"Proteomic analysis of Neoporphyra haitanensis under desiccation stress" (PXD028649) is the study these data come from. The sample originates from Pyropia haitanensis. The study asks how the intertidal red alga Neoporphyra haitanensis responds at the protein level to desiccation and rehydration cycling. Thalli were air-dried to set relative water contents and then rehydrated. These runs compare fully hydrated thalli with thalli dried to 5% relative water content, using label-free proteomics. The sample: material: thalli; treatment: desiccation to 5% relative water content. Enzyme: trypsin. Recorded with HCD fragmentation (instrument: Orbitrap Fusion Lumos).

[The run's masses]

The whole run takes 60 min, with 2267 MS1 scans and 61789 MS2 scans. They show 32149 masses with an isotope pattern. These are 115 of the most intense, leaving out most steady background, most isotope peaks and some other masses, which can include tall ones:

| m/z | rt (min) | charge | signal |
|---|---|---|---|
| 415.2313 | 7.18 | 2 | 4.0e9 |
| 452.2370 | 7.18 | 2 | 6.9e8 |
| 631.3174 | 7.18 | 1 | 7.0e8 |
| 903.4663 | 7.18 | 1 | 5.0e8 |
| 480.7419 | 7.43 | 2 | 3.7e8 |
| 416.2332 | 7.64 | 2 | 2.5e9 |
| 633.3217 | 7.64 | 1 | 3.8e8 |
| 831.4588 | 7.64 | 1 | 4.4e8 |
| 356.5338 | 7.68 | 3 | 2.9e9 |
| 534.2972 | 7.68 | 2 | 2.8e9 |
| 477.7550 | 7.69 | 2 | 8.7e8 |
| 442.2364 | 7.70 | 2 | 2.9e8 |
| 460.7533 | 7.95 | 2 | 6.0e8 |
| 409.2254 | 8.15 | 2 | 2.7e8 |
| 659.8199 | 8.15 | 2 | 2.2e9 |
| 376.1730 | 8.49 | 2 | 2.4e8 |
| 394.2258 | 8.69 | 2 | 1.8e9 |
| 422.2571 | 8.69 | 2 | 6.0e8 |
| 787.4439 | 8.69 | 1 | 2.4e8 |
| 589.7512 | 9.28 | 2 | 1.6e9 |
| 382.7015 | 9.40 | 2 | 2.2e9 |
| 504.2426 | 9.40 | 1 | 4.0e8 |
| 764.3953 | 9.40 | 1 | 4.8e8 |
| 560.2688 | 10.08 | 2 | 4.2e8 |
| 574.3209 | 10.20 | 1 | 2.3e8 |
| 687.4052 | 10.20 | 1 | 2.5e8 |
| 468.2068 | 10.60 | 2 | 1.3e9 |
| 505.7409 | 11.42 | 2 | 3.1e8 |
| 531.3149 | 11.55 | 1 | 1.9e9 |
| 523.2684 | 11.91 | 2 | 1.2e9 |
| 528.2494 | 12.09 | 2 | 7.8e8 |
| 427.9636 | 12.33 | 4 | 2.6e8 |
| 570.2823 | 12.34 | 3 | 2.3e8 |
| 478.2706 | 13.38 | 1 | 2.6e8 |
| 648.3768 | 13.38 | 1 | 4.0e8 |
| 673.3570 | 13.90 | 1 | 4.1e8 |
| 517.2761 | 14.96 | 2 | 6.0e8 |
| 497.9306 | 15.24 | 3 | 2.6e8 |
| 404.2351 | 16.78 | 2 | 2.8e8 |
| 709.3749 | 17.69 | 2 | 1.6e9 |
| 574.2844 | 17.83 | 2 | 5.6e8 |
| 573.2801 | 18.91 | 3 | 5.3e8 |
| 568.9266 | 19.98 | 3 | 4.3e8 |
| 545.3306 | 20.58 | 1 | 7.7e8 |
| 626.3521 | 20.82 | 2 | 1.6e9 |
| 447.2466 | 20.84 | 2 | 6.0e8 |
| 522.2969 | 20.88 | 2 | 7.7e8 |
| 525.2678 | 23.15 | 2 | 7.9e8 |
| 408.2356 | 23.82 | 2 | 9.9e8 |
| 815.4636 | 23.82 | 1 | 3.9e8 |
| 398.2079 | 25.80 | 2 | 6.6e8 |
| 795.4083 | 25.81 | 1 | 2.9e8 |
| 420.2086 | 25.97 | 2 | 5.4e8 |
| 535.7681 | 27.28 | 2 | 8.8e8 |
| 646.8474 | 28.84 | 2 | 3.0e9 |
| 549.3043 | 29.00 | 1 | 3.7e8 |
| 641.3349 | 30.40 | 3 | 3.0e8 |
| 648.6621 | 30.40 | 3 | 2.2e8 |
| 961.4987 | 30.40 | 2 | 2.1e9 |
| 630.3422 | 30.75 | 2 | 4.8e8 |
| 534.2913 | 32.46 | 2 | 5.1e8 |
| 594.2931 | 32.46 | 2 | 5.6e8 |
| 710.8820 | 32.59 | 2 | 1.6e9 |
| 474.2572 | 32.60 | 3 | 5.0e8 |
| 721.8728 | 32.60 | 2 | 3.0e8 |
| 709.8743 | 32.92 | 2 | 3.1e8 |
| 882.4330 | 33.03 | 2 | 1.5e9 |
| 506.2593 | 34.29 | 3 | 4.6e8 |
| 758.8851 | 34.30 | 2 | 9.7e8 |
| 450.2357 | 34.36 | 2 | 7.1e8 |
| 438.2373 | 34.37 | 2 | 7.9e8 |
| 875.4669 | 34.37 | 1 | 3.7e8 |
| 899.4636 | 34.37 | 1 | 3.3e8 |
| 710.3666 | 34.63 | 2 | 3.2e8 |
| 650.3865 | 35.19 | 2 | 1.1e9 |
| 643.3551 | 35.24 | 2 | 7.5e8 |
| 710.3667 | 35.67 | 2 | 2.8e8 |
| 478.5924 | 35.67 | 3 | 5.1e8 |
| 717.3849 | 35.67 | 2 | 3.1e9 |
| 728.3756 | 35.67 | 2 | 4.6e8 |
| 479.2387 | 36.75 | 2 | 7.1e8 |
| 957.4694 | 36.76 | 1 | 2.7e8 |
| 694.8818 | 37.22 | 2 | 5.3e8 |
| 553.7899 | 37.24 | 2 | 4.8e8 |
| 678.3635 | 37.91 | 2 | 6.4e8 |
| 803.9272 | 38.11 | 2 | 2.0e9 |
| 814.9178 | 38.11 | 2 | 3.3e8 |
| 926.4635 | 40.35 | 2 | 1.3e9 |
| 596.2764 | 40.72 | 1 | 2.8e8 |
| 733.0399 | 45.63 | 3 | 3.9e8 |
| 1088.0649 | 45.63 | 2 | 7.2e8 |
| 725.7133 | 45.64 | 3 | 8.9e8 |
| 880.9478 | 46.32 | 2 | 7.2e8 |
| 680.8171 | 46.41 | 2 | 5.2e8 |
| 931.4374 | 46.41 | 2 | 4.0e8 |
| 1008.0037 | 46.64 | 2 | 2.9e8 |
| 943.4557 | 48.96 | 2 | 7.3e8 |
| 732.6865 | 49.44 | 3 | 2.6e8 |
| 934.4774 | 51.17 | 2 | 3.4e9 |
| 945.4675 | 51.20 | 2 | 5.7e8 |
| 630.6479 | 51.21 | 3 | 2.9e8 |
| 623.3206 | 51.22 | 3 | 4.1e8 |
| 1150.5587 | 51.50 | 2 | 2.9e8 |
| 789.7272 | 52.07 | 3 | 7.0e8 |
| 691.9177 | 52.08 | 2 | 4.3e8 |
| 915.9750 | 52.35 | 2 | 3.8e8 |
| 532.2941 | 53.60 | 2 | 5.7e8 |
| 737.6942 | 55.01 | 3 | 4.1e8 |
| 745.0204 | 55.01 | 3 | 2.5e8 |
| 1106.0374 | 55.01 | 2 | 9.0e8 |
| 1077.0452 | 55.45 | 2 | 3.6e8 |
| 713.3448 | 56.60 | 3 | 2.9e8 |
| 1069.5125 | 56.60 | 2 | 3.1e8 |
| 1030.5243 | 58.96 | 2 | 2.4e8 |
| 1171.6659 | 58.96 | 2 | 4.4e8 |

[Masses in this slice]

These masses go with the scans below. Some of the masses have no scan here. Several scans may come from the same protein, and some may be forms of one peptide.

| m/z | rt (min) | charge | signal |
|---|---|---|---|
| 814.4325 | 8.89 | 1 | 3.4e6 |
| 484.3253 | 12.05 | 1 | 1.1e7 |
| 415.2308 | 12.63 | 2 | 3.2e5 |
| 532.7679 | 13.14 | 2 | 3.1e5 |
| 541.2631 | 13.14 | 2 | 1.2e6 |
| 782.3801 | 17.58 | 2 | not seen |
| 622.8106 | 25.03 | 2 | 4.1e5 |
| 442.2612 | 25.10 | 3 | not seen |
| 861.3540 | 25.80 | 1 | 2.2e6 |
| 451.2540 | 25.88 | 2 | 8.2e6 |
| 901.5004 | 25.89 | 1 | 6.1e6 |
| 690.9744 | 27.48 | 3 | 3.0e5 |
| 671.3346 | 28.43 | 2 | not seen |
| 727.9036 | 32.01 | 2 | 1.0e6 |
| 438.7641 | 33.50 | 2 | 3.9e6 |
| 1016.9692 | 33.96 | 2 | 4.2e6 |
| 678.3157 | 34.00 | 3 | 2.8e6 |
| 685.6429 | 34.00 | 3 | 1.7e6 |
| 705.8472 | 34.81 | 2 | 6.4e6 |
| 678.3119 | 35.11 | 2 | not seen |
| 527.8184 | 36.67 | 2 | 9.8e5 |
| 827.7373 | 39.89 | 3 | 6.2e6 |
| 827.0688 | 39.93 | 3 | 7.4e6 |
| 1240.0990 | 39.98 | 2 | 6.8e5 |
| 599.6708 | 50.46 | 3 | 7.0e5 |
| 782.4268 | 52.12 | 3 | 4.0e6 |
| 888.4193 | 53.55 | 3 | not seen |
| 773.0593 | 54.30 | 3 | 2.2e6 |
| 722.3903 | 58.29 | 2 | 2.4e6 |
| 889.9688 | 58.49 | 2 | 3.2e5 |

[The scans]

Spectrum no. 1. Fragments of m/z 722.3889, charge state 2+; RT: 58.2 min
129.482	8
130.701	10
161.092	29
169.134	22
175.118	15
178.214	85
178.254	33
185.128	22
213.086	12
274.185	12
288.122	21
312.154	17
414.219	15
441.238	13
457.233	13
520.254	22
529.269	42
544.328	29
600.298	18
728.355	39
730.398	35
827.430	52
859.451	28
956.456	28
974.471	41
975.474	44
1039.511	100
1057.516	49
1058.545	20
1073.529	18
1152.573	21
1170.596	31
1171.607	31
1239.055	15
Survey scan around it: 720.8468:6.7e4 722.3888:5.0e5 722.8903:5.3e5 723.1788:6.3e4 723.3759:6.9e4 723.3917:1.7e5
ID: TGELQAQVETLLAA
How sure: very high, 99%
Other contenders: none in contention
From: Glutaredoxin (ORF107, M9PR12, Pyropia haitanensis)
Peak assignments: 161.092 = y2; 185.128 = int LA; 288.122 = b3; 529.269 = b5; 600.298 = b6; 728.355 = b7; 827.430 = b8; 956.456 = b9; 1039.511 = b10-H2O; 1057.516 = b10; 1152.573 = b11-H2O; 1170.596 = b11; 1171.607 = b11 iso1

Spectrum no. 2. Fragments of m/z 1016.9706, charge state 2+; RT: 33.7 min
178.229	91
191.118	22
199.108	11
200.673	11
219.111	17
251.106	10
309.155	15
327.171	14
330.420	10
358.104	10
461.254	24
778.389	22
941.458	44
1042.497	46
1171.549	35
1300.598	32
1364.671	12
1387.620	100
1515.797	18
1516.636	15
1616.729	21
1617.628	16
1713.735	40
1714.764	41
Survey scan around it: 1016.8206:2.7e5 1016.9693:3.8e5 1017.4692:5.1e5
ID: AFTPTQSEETYSMVTANR
How sure: very high, 99%
Other contenders: none in contention
From: Photosystem II D2 protein (psbD, Q1XDD0, Pyropia yezoensis)
Peak assignments: 191.118 = a2; 199.108 = int TP; 219.111 = b2; 251.106 = int YS; 461.254 = y4; 778.389 = y7; 941.458 = y8; 1042.497 = y9; 1171.549 = y10; 1300.598 = y11; 1387.620 = y12; 1616.729 = y14

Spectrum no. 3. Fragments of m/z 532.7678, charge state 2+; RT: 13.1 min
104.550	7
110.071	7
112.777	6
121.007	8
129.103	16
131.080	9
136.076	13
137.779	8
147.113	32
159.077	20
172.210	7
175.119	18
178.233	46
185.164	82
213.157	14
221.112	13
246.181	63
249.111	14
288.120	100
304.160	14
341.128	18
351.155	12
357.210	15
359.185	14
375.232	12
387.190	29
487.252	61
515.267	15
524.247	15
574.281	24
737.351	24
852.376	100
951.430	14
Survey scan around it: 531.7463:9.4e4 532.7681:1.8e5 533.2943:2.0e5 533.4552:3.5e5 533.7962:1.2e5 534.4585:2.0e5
ID: LVDYSPNEK
How sure: very high, 99%
Other contenders: none in contention
From: Uncharacterized protein (I4F81_003350, A0ACC3BS89, Pyropia yezoensis)
Peak assignments: 129.103 = y1-H2O; 136.076 = imm. Y; 147.113 = y1; 185.164 = a2; 213.157 = b2; 487.252 = y4; 524.247 = p-NH3++; 574.281 = y5; 737.351 = y6; 852.376 = y7; 951.430 = y8

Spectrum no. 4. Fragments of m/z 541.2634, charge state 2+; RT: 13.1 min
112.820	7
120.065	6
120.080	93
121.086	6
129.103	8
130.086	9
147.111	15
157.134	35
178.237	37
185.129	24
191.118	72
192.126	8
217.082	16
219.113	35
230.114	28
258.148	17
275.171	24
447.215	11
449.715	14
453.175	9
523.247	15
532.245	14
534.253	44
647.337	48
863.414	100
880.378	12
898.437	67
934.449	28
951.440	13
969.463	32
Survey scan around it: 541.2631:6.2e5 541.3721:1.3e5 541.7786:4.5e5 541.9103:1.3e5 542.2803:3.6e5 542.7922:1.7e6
ID: FASELSGDQK
How sure: very high, 99%
Other contenders: none in contention
From: Uncharacterized protein (I4F81_005996, A0ACC3C007, Pyropia yezoensis)
Peak assignments: 120.080 = imm. F; 129.103 = y1-H2O; 130.086 = y1-NH3; 147.111 = y1; 191.118 = a2; 217.082 = int SE; 219.113 = b2; 258.148 = y2-NH3; 275.171 = y2; 447.215 = y4; 534.253 = y5; 647.337 = y6; 863.414 = y8; 934.449 = y9

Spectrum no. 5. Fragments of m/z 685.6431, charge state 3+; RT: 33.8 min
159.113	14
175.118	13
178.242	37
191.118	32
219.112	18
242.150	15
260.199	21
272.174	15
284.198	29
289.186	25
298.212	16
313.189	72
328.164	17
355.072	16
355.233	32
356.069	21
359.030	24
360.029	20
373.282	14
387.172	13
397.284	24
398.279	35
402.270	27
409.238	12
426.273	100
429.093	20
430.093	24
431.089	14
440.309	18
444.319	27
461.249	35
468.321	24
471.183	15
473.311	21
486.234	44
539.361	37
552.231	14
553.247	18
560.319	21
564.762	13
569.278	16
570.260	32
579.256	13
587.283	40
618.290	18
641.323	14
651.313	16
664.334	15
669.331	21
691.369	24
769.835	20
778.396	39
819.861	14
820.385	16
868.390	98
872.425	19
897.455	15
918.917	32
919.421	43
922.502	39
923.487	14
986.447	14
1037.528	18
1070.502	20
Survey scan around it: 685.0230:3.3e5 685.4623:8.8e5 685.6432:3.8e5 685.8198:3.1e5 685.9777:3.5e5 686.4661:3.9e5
ID: AFTPTQSEETYSMVTANR, carrying a sodium ion in place of a proton (+21.982 Da) at an undetermined site
How sure: low, 40%
Other contenders: none in contention
From: Photosystem II D2 protein (psbD, Q1XDD0, Pyropia yezoensis), if the peptide is right
Peak assignments: 175.118 = y1; 191.118 = a2; 219.112 = b2; 461.249 = y4; 560.319 = y5; 691.369 = y6; 778.396 = y7; 819.861 = y14++; 868.390 = y15++; 918.917 = y16++; 919.421 = y16++ iso1

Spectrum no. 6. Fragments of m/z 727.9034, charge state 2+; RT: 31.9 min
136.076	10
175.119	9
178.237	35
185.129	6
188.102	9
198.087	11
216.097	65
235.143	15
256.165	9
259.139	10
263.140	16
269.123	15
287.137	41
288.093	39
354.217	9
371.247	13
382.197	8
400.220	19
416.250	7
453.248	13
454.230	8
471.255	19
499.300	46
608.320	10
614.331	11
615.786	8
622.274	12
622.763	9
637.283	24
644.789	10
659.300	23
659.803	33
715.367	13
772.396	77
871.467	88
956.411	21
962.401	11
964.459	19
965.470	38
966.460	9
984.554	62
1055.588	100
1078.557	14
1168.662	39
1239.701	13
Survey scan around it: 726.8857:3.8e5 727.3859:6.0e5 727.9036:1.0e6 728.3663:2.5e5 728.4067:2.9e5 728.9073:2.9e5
ID: unassigned

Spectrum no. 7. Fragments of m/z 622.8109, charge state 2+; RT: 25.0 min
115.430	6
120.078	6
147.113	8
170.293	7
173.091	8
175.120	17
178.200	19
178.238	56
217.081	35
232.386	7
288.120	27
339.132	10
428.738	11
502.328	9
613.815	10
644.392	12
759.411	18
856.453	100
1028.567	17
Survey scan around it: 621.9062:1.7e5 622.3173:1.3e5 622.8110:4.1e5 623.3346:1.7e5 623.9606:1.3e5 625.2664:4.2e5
ID: TDATPDADGLIR
How sure: high, 90%
Other contenders: none in contention
From: Uncharacterized protein (I4F81_012550, A0ACC3CJL6, Pyropia yezoensis)
Peak assignments: 173.091 = int AT; 175.120 = y1; 217.081 = b2; 288.120 = b3; 428.738 = y8++; 613.815 = p-H2O++; 759.411 = y7; 856.453 = y8

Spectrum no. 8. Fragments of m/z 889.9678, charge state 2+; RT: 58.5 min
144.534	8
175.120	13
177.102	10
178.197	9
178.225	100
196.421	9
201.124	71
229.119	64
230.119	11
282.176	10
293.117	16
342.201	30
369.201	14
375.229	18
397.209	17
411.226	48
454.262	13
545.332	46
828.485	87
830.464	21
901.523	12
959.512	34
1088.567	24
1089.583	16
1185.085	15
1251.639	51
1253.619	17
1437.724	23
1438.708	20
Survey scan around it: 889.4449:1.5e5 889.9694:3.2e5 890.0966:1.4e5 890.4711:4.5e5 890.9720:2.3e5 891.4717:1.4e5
ID: DLISVYEMPSVGLLDK
How sure: very high, 99%
Other contenders: none in contention
From: Uncharacterized protein (I4F81_003350, A0ACC3BS89, Pyropia yezoensis)
Peak assignments: 201.124 = a2; 229.119 = b2; 293.117 = int YE; 342.201 = b3; 375.229 = y3; 411.226 = b4-H2O; 545.332 = y5; 828.485 = y8; 959.512 = y9; 1088.567 = y10; 1251.639 = y11; 1437.724 = y13

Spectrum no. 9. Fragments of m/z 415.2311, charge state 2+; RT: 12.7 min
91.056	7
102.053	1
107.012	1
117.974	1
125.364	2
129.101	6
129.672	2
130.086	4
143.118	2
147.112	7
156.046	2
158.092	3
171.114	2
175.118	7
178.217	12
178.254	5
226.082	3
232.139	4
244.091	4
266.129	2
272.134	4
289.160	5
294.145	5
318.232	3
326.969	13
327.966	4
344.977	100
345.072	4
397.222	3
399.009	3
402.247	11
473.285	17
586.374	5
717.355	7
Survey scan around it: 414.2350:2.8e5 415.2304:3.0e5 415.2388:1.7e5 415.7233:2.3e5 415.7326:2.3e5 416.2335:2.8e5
ID: ENIALNR
How sure: high, 90%
Other contenders: none in contention
From: Large ribosomal subunit protein bL20c (rpl20, Q1XDL7, Pyropia yezoensis)
Peak assignments: 102.053 = a1; 158.092 = y1-NH3; 175.118 = y1; 226.082 = b2-H2O; 244.091 = b2; 272.134 = y2-NH3; 289.160 = y2; 402.247 = y3; 473.285 = y4; 586.374 = y5

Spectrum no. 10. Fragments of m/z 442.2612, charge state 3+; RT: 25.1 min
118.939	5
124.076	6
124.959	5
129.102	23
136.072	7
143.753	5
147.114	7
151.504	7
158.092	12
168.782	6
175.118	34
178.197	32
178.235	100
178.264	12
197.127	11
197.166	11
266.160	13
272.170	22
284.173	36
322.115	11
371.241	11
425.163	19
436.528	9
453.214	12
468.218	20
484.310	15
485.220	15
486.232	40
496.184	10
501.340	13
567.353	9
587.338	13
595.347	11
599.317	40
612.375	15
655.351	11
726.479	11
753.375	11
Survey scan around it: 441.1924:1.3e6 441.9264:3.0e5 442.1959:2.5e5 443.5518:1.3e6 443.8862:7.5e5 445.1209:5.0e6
ID: KIIEQLLSDHK isolated at M+1
How sure: very high, 99%
Other contenders: none in contention
From: Glutaredoxin (ORF107, M9PR12, Pyropia haitanensis)
Peak assignments: 129.102 = y1-H2O; 147.114 = y1; 266.160 = y2-H2O; 284.173 = y2; 453.214 = int LSDH; 468.218 = y4-H2O; 484.310 = b4; 486.232 = y4; 595.347 = b5-NH3; 599.317 = y5; 612.375 = b5

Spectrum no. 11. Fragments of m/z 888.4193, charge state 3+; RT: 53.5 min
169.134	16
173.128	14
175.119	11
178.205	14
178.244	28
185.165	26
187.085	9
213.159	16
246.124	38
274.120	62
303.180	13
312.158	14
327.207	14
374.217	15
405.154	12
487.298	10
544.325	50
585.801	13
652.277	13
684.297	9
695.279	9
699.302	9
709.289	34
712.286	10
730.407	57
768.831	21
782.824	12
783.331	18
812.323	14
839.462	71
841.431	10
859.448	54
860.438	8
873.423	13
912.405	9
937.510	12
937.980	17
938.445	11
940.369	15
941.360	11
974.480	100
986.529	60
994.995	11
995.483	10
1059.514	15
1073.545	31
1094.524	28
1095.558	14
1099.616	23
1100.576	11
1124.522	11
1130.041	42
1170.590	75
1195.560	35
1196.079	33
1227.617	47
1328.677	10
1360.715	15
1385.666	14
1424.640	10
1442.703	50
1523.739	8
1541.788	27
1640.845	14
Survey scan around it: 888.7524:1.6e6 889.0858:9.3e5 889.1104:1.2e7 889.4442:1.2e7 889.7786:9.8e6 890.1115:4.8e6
ID: SWMAAQDQPHENFIFPEEVLPR with a sodium ion in place of a proton (+21.982 Da) (unlocalised)
How sure: high, 90%
Other contenders: none in contention
From: Photosystem II D2 protein (psbD, Q1XDD0, Pyropia yezoensis)
Peak assignments: 175.119 = y1; 246.124 = a2; 274.120 = b2; 405.154 = b3; 709.289 = b12++; 782.824 = b13++; 783.331 = b13++ iso1; 839.462 = y7; 873.423 = y14++; 986.529 = y8; 994.995 = y16++; 1094.524 = y18++; 1099.616 = y9; 1130.041 = y19++; 1195.560 = y20++; 1360.715 = y11

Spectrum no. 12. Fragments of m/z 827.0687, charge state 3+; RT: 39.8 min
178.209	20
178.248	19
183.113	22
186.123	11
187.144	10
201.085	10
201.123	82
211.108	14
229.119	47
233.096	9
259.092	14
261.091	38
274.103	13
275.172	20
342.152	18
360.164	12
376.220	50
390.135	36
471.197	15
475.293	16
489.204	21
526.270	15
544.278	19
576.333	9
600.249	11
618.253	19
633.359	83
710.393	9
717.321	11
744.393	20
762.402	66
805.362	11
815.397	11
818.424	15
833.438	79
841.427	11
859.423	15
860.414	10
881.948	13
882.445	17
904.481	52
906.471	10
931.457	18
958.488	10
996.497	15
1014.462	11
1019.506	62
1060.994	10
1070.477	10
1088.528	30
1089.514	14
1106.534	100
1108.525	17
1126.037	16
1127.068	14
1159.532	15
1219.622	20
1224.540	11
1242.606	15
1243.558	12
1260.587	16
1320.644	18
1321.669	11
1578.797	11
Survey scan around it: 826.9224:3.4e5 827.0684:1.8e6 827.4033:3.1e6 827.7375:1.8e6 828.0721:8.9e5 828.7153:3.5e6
ID: EVM(ox)EEVGVEGATLVDAAEGTVTGAK isolated at M+1
How sure: high, 90%
Other contenders: none in contention
From: Uncharacterized protein (I4F81_007853, A0ACC3C546, Pyropia yezoensis)
Peak assignments: 201.123 = a2; 211.108 = b2-H2O; 229.119 = b2; 259.092 = int EE; 275.172 = y3; 376.220 = y4; 475.293 = y5; 576.333 = y6; 633.359 = y7; 744.393 = y8-H2O; 762.402 = y8; 833.438 = y9; 904.481 = y10; 1019.506 = y11

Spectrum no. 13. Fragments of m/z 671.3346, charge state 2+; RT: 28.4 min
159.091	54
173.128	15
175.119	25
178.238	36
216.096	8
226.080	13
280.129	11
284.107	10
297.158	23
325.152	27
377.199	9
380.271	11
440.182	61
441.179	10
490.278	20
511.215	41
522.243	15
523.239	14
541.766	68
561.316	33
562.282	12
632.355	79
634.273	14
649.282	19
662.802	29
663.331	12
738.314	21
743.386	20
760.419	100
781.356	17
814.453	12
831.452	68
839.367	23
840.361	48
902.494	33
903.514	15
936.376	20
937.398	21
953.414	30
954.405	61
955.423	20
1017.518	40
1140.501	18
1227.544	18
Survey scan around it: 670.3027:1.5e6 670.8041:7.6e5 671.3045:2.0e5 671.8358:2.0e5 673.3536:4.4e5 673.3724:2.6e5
ID: GD(-h2o)AVDAAWGTQIR
How sure: high, 85%
Other contenders: none in contention
From: Uncharacterized protein (I4F81_011227, A0ACC3CEN4, Pyropia yezoensis)
Peak assignments: 159.091 = imm. W; 175.119 = y1; 226.080 = b3; 297.158 = a4; 325.152 = b4; 440.182 = b5; 511.215 = b6; 743.386 = y6-NH3; 760.419 = y6; 831.452 = y7; 902.494 = y8; 1017.518 = y9

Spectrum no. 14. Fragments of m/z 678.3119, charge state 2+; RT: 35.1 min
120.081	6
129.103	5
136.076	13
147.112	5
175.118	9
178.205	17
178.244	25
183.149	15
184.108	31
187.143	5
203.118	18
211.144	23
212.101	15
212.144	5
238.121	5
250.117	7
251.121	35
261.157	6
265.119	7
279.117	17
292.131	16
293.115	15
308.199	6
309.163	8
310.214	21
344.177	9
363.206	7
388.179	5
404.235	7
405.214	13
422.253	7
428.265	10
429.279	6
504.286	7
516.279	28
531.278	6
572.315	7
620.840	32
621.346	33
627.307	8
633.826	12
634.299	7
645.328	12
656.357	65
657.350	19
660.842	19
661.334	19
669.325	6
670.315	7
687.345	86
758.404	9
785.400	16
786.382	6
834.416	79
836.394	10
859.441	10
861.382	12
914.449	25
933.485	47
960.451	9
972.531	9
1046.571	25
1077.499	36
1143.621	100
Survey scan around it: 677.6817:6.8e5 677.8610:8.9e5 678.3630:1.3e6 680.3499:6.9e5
ID: FMYEEPMPVGR
How sure: very high, 99%
Other contenders: none in contention
From: Uncharacterized protein (I4F81_005996, A0ACC3C007, Pyropia yezoensis)
Peak assignments: 120.081 = imm. F; 136.076 = imm. Y; 175.118 = y1; 251.121 = a2; 279.117 = b2; 428.265 = y4; 656.357 = y6; 785.400 = y7; 914.449 = y8; 1077.499 = y9

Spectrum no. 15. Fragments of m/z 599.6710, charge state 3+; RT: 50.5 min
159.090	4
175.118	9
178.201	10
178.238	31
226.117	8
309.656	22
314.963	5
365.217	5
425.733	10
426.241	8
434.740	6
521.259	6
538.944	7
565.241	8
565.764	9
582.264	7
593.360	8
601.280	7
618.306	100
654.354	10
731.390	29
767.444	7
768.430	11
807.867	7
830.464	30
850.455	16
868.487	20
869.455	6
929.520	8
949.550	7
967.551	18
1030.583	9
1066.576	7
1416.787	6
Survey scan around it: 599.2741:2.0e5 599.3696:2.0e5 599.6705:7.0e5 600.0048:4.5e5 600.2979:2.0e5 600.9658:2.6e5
ID: AEKPDLLTVVLPQSMR
How sure: very high, 99%
Other contenders: none in contention
From: Uncharacterized protein (I4F81_001924, A0ACC3BNE2, Pyropia yezoensis)
Peak assignments: 175.118 = y1; 309.656 = y5++; 425.733 = b8-H2O++; 426.241 = b4; 434.740 = b8++; 521.259 = y4; 601.280 = y5-NH3; 618.306 = y5; 654.354 = b6; 731.390 = y6; 767.444 = b7; 830.464 = y7; 850.455 = b8-H2O; 868.487 = b8; 929.520 = y8; 949.550 = b9-H2O; 967.551 = b9; 1030.583 = y9

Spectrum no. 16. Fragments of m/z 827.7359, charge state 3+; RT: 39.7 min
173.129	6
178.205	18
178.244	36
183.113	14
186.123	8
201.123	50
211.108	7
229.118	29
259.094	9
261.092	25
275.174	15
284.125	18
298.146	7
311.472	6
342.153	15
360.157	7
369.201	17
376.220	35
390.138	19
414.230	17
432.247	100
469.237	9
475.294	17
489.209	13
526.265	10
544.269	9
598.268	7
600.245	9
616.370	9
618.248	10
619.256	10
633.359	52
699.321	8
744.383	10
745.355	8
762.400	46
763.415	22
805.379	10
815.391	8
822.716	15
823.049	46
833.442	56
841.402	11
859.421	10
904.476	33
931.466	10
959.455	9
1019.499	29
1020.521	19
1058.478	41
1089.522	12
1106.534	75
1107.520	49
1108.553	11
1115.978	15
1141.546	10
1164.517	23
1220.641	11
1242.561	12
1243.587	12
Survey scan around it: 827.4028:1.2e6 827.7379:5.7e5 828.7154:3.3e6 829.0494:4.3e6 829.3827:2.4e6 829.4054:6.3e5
ID: EVM(ox)EEVGVEGATLVDAAEGTVTGAK isolated at M+3
How sure: high, 90%
Other contenders: none in contention
From: Uncharacterized protein (I4F81_007853, A0ACC3C546, Pyropia yezoensis)
Peak assignments: 201.123 = a2; 211.108 = b2-H2O; 229.118 = b2; 275.174 = y3; 376.220 = y4; 475.294 = y5; 633.359 = y7; 744.383 = y8-H2O; 762.400 = y8; 833.442 = y9; 904.476 = y10; 1019.499 = y11

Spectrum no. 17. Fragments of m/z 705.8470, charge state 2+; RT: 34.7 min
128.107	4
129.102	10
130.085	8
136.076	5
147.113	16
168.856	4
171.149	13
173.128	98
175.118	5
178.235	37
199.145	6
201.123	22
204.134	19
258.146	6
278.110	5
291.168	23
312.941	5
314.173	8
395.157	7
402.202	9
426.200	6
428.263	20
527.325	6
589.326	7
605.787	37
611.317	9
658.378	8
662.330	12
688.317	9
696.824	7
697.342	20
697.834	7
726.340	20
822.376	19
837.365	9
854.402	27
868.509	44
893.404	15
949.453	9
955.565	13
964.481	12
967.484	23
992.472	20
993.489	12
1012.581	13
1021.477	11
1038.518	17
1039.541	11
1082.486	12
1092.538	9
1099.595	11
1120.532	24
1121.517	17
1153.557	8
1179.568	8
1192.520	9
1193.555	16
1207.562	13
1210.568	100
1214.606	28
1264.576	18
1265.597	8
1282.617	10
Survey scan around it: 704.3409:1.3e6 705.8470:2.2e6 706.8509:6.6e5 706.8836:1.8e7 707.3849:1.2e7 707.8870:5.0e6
ID: SIGDALQDAVQSGK plus a sodium ion in place of a proton (+21.982 Da), site not determined
How sure: high, 90%
Other contenders: none in contention
From: Uncharacterized protein (I4F81_007853, A0ACC3C546, Pyropia yezoensis)
Peak assignments: 129.102 = y1-H2O; 130.085 = y1-NH3; 147.113 = y1; 173.128 = a2; 201.123 = b2; 204.134 = y2; 258.146 = b3; 291.168 = y3; 402.202 = y4-NH3; 426.200 = b5-H2O; 589.326 = y6; 605.787 = y12++; 662.330 = y13++; 697.342 = p-NH3++; 726.340 = y7; 822.376 = b8; 837.365 = y8-NH3; 854.402 = y8; 893.404 = b9; 949.453 = y9-H2O; 967.484 = y9; 992.472 = b10; 1021.477 = y10-NH3; 1038.518 = y10; 1092.538 = a11; 1120.532 = b11; 1153.557 = y11; 1179.568 = a12; 1193.555 = y12-NH3; 1207.562 = b12; 1210.568 = y12; 1264.576 = b13

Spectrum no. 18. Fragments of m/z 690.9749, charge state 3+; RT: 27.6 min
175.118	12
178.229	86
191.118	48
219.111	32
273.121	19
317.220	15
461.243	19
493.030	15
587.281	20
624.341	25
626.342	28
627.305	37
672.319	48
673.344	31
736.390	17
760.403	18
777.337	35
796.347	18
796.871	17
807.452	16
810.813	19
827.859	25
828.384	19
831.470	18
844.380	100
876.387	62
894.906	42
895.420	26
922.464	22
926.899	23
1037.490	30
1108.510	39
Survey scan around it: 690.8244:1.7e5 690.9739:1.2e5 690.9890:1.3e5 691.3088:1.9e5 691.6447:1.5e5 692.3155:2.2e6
ID: AFTPTQSEETYSM(ox)VTANR with a sodium ion in place of a proton (+21.982 Da) (unlocalised)
How sure: low, 40%
Other contenders: none in contention
From: Photosystem II D2 protein (psbD, Q1XDD0, Pyropia yezoensis), if the peptide is right
Peak assignments: 175.118 = y1; 191.118 = a2; 219.111 = b2; 461.243 = y4; 777.337 = y13++; 827.859 = y14++; 844.380 = y15-CH4SO++; 876.387 = y15++; 894.906 = y16-CH4SO++; 926.899 = y16++

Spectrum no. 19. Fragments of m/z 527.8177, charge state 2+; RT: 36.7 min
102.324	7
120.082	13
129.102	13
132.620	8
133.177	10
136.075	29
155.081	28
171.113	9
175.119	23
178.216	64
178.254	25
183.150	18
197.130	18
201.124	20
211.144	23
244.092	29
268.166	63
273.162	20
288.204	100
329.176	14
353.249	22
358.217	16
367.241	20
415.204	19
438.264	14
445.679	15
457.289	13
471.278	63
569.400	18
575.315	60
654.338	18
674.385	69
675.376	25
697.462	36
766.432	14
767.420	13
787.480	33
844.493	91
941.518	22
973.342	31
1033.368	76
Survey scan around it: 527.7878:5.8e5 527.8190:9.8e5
ID: LPGLVATDIR
How sure: very high, 99%
Other contenders: none in contention
From: Uncharacterized protein (I4F81_009069, A0ACC3C9V5, Pyropia yezoensis)
Peak assignments: 155.081 = int PG; 171.113 = int GL; 175.119 = y1; 183.150 = a2; 211.144 = b2; 268.166 = b3; 288.204 = y2; 329.176 = y6-NH3++; 471.278 = y9++; 575.315 = y5; 674.385 = y6; 767.420 = b8; 787.480 = y7; 844.493 = y8

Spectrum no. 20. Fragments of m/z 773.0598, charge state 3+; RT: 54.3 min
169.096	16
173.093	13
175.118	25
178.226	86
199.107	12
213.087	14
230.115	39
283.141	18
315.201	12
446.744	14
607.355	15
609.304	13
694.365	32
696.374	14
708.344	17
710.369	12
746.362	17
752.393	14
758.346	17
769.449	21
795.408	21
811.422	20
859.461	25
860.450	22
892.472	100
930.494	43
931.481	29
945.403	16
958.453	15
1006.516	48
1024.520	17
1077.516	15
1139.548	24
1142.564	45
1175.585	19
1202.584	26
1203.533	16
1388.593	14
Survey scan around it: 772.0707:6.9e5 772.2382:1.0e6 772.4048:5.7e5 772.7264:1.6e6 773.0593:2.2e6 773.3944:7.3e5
ID: FSQVFHLAPDPANPTSFWVR isolated at M+1
How sure: very high, 99%
Other contenders: none in contention
From: Uncharacterized protein (I4F81_007391, A0ACC3C401, Pyropia yezoensis)
Peak assignments: 169.096 = int AP; 175.118 = y1; 199.107 = int PT; 213.087 = int PD; 283.141 = int PAN; 446.744 = y7++; 609.304 = b5; 694.365 = y5; 746.362 = b6; 795.408 = y6; 859.461 = b7; 892.472 = y7; 930.494 = b8; 1006.516 = y8; 1142.564 = b10

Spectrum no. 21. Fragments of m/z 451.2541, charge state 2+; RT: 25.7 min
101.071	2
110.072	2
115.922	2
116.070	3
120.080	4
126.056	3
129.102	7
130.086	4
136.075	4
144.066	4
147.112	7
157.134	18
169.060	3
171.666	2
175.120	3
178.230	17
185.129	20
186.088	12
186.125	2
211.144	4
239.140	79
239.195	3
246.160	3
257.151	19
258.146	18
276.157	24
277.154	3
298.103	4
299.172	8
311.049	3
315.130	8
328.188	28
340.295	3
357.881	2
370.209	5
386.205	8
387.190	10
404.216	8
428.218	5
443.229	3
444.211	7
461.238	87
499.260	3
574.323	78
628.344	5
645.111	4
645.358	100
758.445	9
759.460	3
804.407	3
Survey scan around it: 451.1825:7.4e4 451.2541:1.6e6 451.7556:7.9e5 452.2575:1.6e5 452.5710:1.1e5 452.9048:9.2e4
ID: (ac)-TIAIGQEK
How sure: very high, 99%
Other contenders: none in contention
From: Photosystem II D2 protein (psbD, Q1XDD0, Pyropia yezoensis)
Peak assignments: 101.071 = imm. Q; 116.070 = a1; 129.102 = y1-H2O; 130.086 = y1-NH3; 144.066 = b1; 147.112 = y1; 157.134 = int IA-CO; 185.129 = int IA; 186.088 = int GQ; 239.140 = b2-H2O; 257.151 = b2; 258.146 = y2-H2O; 276.157 = y2; 299.172 = int IGQ; 315.130 = int GQE; 328.188 = b3; 370.209 = int AIGQ; 386.205 = y3-H2O; 387.190 = y3-NH3; 404.216 = y3; 428.218 = int IGQE; 443.229 = y4-H2O; 444.211 = y4-NH3; 461.238 = y4; 574.323 = y5; 645.358 = y6; 758.445 = y7

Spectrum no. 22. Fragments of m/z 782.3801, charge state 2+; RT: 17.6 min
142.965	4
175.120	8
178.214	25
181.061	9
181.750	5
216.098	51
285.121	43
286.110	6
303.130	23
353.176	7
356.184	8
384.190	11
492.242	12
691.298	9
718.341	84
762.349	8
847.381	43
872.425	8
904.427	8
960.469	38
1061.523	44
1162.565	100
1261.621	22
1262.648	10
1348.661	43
ID: SQSVTTLEPESTER
How sure: very high, 99%
Other contenders: none in contention
From: Uncharacterized protein (I4F81_001924, A0ACC3BNE2, Pyropia yezoensis)
Peak assignments: 175.120 = y1; 216.098 = b2; 285.121 = b3-H2O; 303.130 = b3; 384.190 = b4-H2O; 492.242 = y4; 718.341 = y6; 847.381 = y7; 960.469 = y8; 1061.523 = y9; 1162.565 = y10; 1261.621 = y11; 1348.661 = y12

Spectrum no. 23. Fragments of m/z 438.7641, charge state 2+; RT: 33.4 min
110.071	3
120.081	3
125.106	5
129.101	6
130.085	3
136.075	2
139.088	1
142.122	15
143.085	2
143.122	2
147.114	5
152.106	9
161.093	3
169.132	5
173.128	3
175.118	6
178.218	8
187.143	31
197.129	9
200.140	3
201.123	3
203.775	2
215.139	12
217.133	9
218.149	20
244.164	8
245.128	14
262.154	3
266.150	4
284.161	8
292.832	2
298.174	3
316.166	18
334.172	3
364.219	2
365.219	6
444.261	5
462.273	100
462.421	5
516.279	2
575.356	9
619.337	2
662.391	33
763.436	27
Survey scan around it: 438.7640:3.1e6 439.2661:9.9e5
ID: LTSLPFAK
How sure: very high, 99%
Other contenders: none in contention
From: Uncharacterized protein (I4F81_007391, A0ACC3C401, Pyropia yezoensis)
Peak assignments: 120.081 = imm. F; 129.101 = y1-H2O; 130.085 = y1-NH3; 147.114 = y1; 187.143 = a2; 197.129 = b2-H2O; 200.140 = y2-H2O; 201.123 = y2-NH3; 215.139 = b2; 217.133 = int PF-CO; 218.149 = y2; 245.128 = int PF; 284.161 = b3-H2O; 316.166 = int PFA; 365.219 = y3; 444.261 = y4-H2O; 462.273 = y4; 575.356 = y5; 662.391 = y6; 763.436 = y7

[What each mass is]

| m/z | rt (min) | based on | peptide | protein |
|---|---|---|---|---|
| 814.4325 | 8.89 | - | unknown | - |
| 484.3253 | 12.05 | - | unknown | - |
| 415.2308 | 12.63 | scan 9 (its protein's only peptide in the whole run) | ENIALNR | rpl20 (rests on one peptide) |
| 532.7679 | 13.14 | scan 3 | LVDYSPNEK | Uncharacterized protein (A0ACC3BS89) |
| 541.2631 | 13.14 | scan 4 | FASELSGDQK | Uncharacterized protein (A0ACC3C007) |
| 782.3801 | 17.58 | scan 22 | SQSVTTLEPESTER | Uncharacterized protein (A0ACC3BNE2) |
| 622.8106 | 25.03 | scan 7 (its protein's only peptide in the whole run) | TDATPDADGLIR | Uncharacterized protein (A0ACC3CJL6) (rests on one peptide) |
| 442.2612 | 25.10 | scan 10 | KIIEQLLSDHK isolated at M+1 | ORF107 |
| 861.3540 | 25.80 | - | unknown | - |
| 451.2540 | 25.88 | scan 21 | (ac)-TIAIGQEK | psbD |
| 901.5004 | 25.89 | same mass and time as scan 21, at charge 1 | (ac)-TIAIGQEK | psbD |
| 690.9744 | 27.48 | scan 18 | AFTPTQSEETYSM(ox)VTANR with a sodium ion in place of a proton (+21.982 Da); the site is not settled (only a guess) | psbD, if the peptide is right |
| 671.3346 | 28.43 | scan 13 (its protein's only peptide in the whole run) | GD(-h2o)AVDAAWGTQIR | Uncharacterized protein (A0ACC3CEN4) (rests on one peptide) |
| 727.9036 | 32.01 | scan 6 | unknown | - |
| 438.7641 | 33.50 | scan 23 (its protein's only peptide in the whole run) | LTSLPFAK | Uncharacterized protein (A0ACC3C401) (rests on one peptide) |
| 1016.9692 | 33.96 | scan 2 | AFTPTQSEETYSMVTANR | psbD |
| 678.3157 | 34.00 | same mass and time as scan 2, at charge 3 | AFTPTQSEETYSMVTANR | psbD |
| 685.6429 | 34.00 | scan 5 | AFTPTQSEETYSMVTANR plus a sodium ion in place of a proton (+21.982 Da), site not determined (only a guess) | psbD, if the peptide is right |
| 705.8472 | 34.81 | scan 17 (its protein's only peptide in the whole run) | SIGDALQDAVQSGK + a sodium ion in place of a proton (+21.982 Da) (site open) | Uncharacterized protein (A0ACC3C546) (rests on one peptide) |
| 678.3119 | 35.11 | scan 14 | FMYEEPMPVGR | Uncharacterized protein (A0ACC3C007) |
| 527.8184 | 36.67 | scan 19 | LPGLVATDIR | Uncharacterized protein (A0ACC3C9V5) |
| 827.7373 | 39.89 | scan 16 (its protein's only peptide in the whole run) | EVM(ox)EEVGVEGATLVDAAEGTVTGAK isolated at M+3 | Uncharacterized protein (A0ACC3C546) (rests on one peptide) |
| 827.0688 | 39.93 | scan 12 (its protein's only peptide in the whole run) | EVM(ox)EEVGVEGATLVDAAEGTVTGAK isolated at M+1 | Uncharacterized protein (A0ACC3C546) (rests on one peptide) |
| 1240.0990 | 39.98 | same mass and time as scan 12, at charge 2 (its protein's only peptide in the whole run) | EVM(ox)EEVGVEGATLVDAAEGTVTGAK isolated at M+1 | Uncharacterized protein (A0ACC3C546) (rests on one peptide) |
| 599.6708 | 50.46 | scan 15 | AEKPDLLTVVLPQSMR | Uncharacterized protein (A0ACC3BNE2) |
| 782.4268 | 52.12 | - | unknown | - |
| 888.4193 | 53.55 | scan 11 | SWMAAQDQPHENFIFPEEVLPR + a sodium ion in place of a proton (+21.982 Da) (site open) | psbD |
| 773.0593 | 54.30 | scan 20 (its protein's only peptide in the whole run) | FSQVFHLAPDPANPTSFWVR isolated at M+1 | Uncharacterized protein (A0ACC3C401) (rests on one peptide) |
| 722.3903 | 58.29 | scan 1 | TGELQAQVETLLAA | ORF107 |
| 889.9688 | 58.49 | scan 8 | DLISVYEMPSVGLLDK | Uncharacterized protein (A0ACC3BS89) |

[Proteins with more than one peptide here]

- Scans 1 and 10: 2 peptides of Glutaredoxin (ORF107, M9PR12, Pyropia haitanensis). These scans cover residues 7-17 and 94-107 of its 107 residues.
- Scans 2, 11 and 21: 3 peptides of Photosystem II D2 protein (psbD, Q1XDD0, Pyropia yezoensis). These scans cover residues 2-9, 233-250 and 326-347 of its 351 residues. Scans 5 and 18 may belong here too.
- Scans 3 and 8: 2 peptides of Uncharacterized protein (I4F81_003350, A0ACC3BS89, Pyropia yezoensis). These scans cover residues 280-288 and 354-369 of its 735 residues.
- Scans 4 and 14: 2 peptides of Uncharacterized protein (I4F81_005996, A0ACC3C007, Pyropia yezoensis). These scans cover residues 52-61 and 97-107 of its 299 residues.
- Scans 12, 16 and 17: 2 peptides of Uncharacterized protein (I4F81_007853, A0ACC3C546, Pyropia yezoensis). These scans cover residues 126-139 and 250-274 of its 299 residues.
- Scans 15 and 22: 2 peptides of Uncharacterized protein (I4F81_001924, A0ACC3BNE2, Pyropia yezoensis). These scans cover residues 172-185 and 254-269 of its 345 residues.
- Scans 20 and 23: 2 peptides of Uncharacterized protein (I4F81_007391, A0ACC3C401, Pyropia yezoensis). These scans cover residues 116-123 and 171-190 of its 199 residues.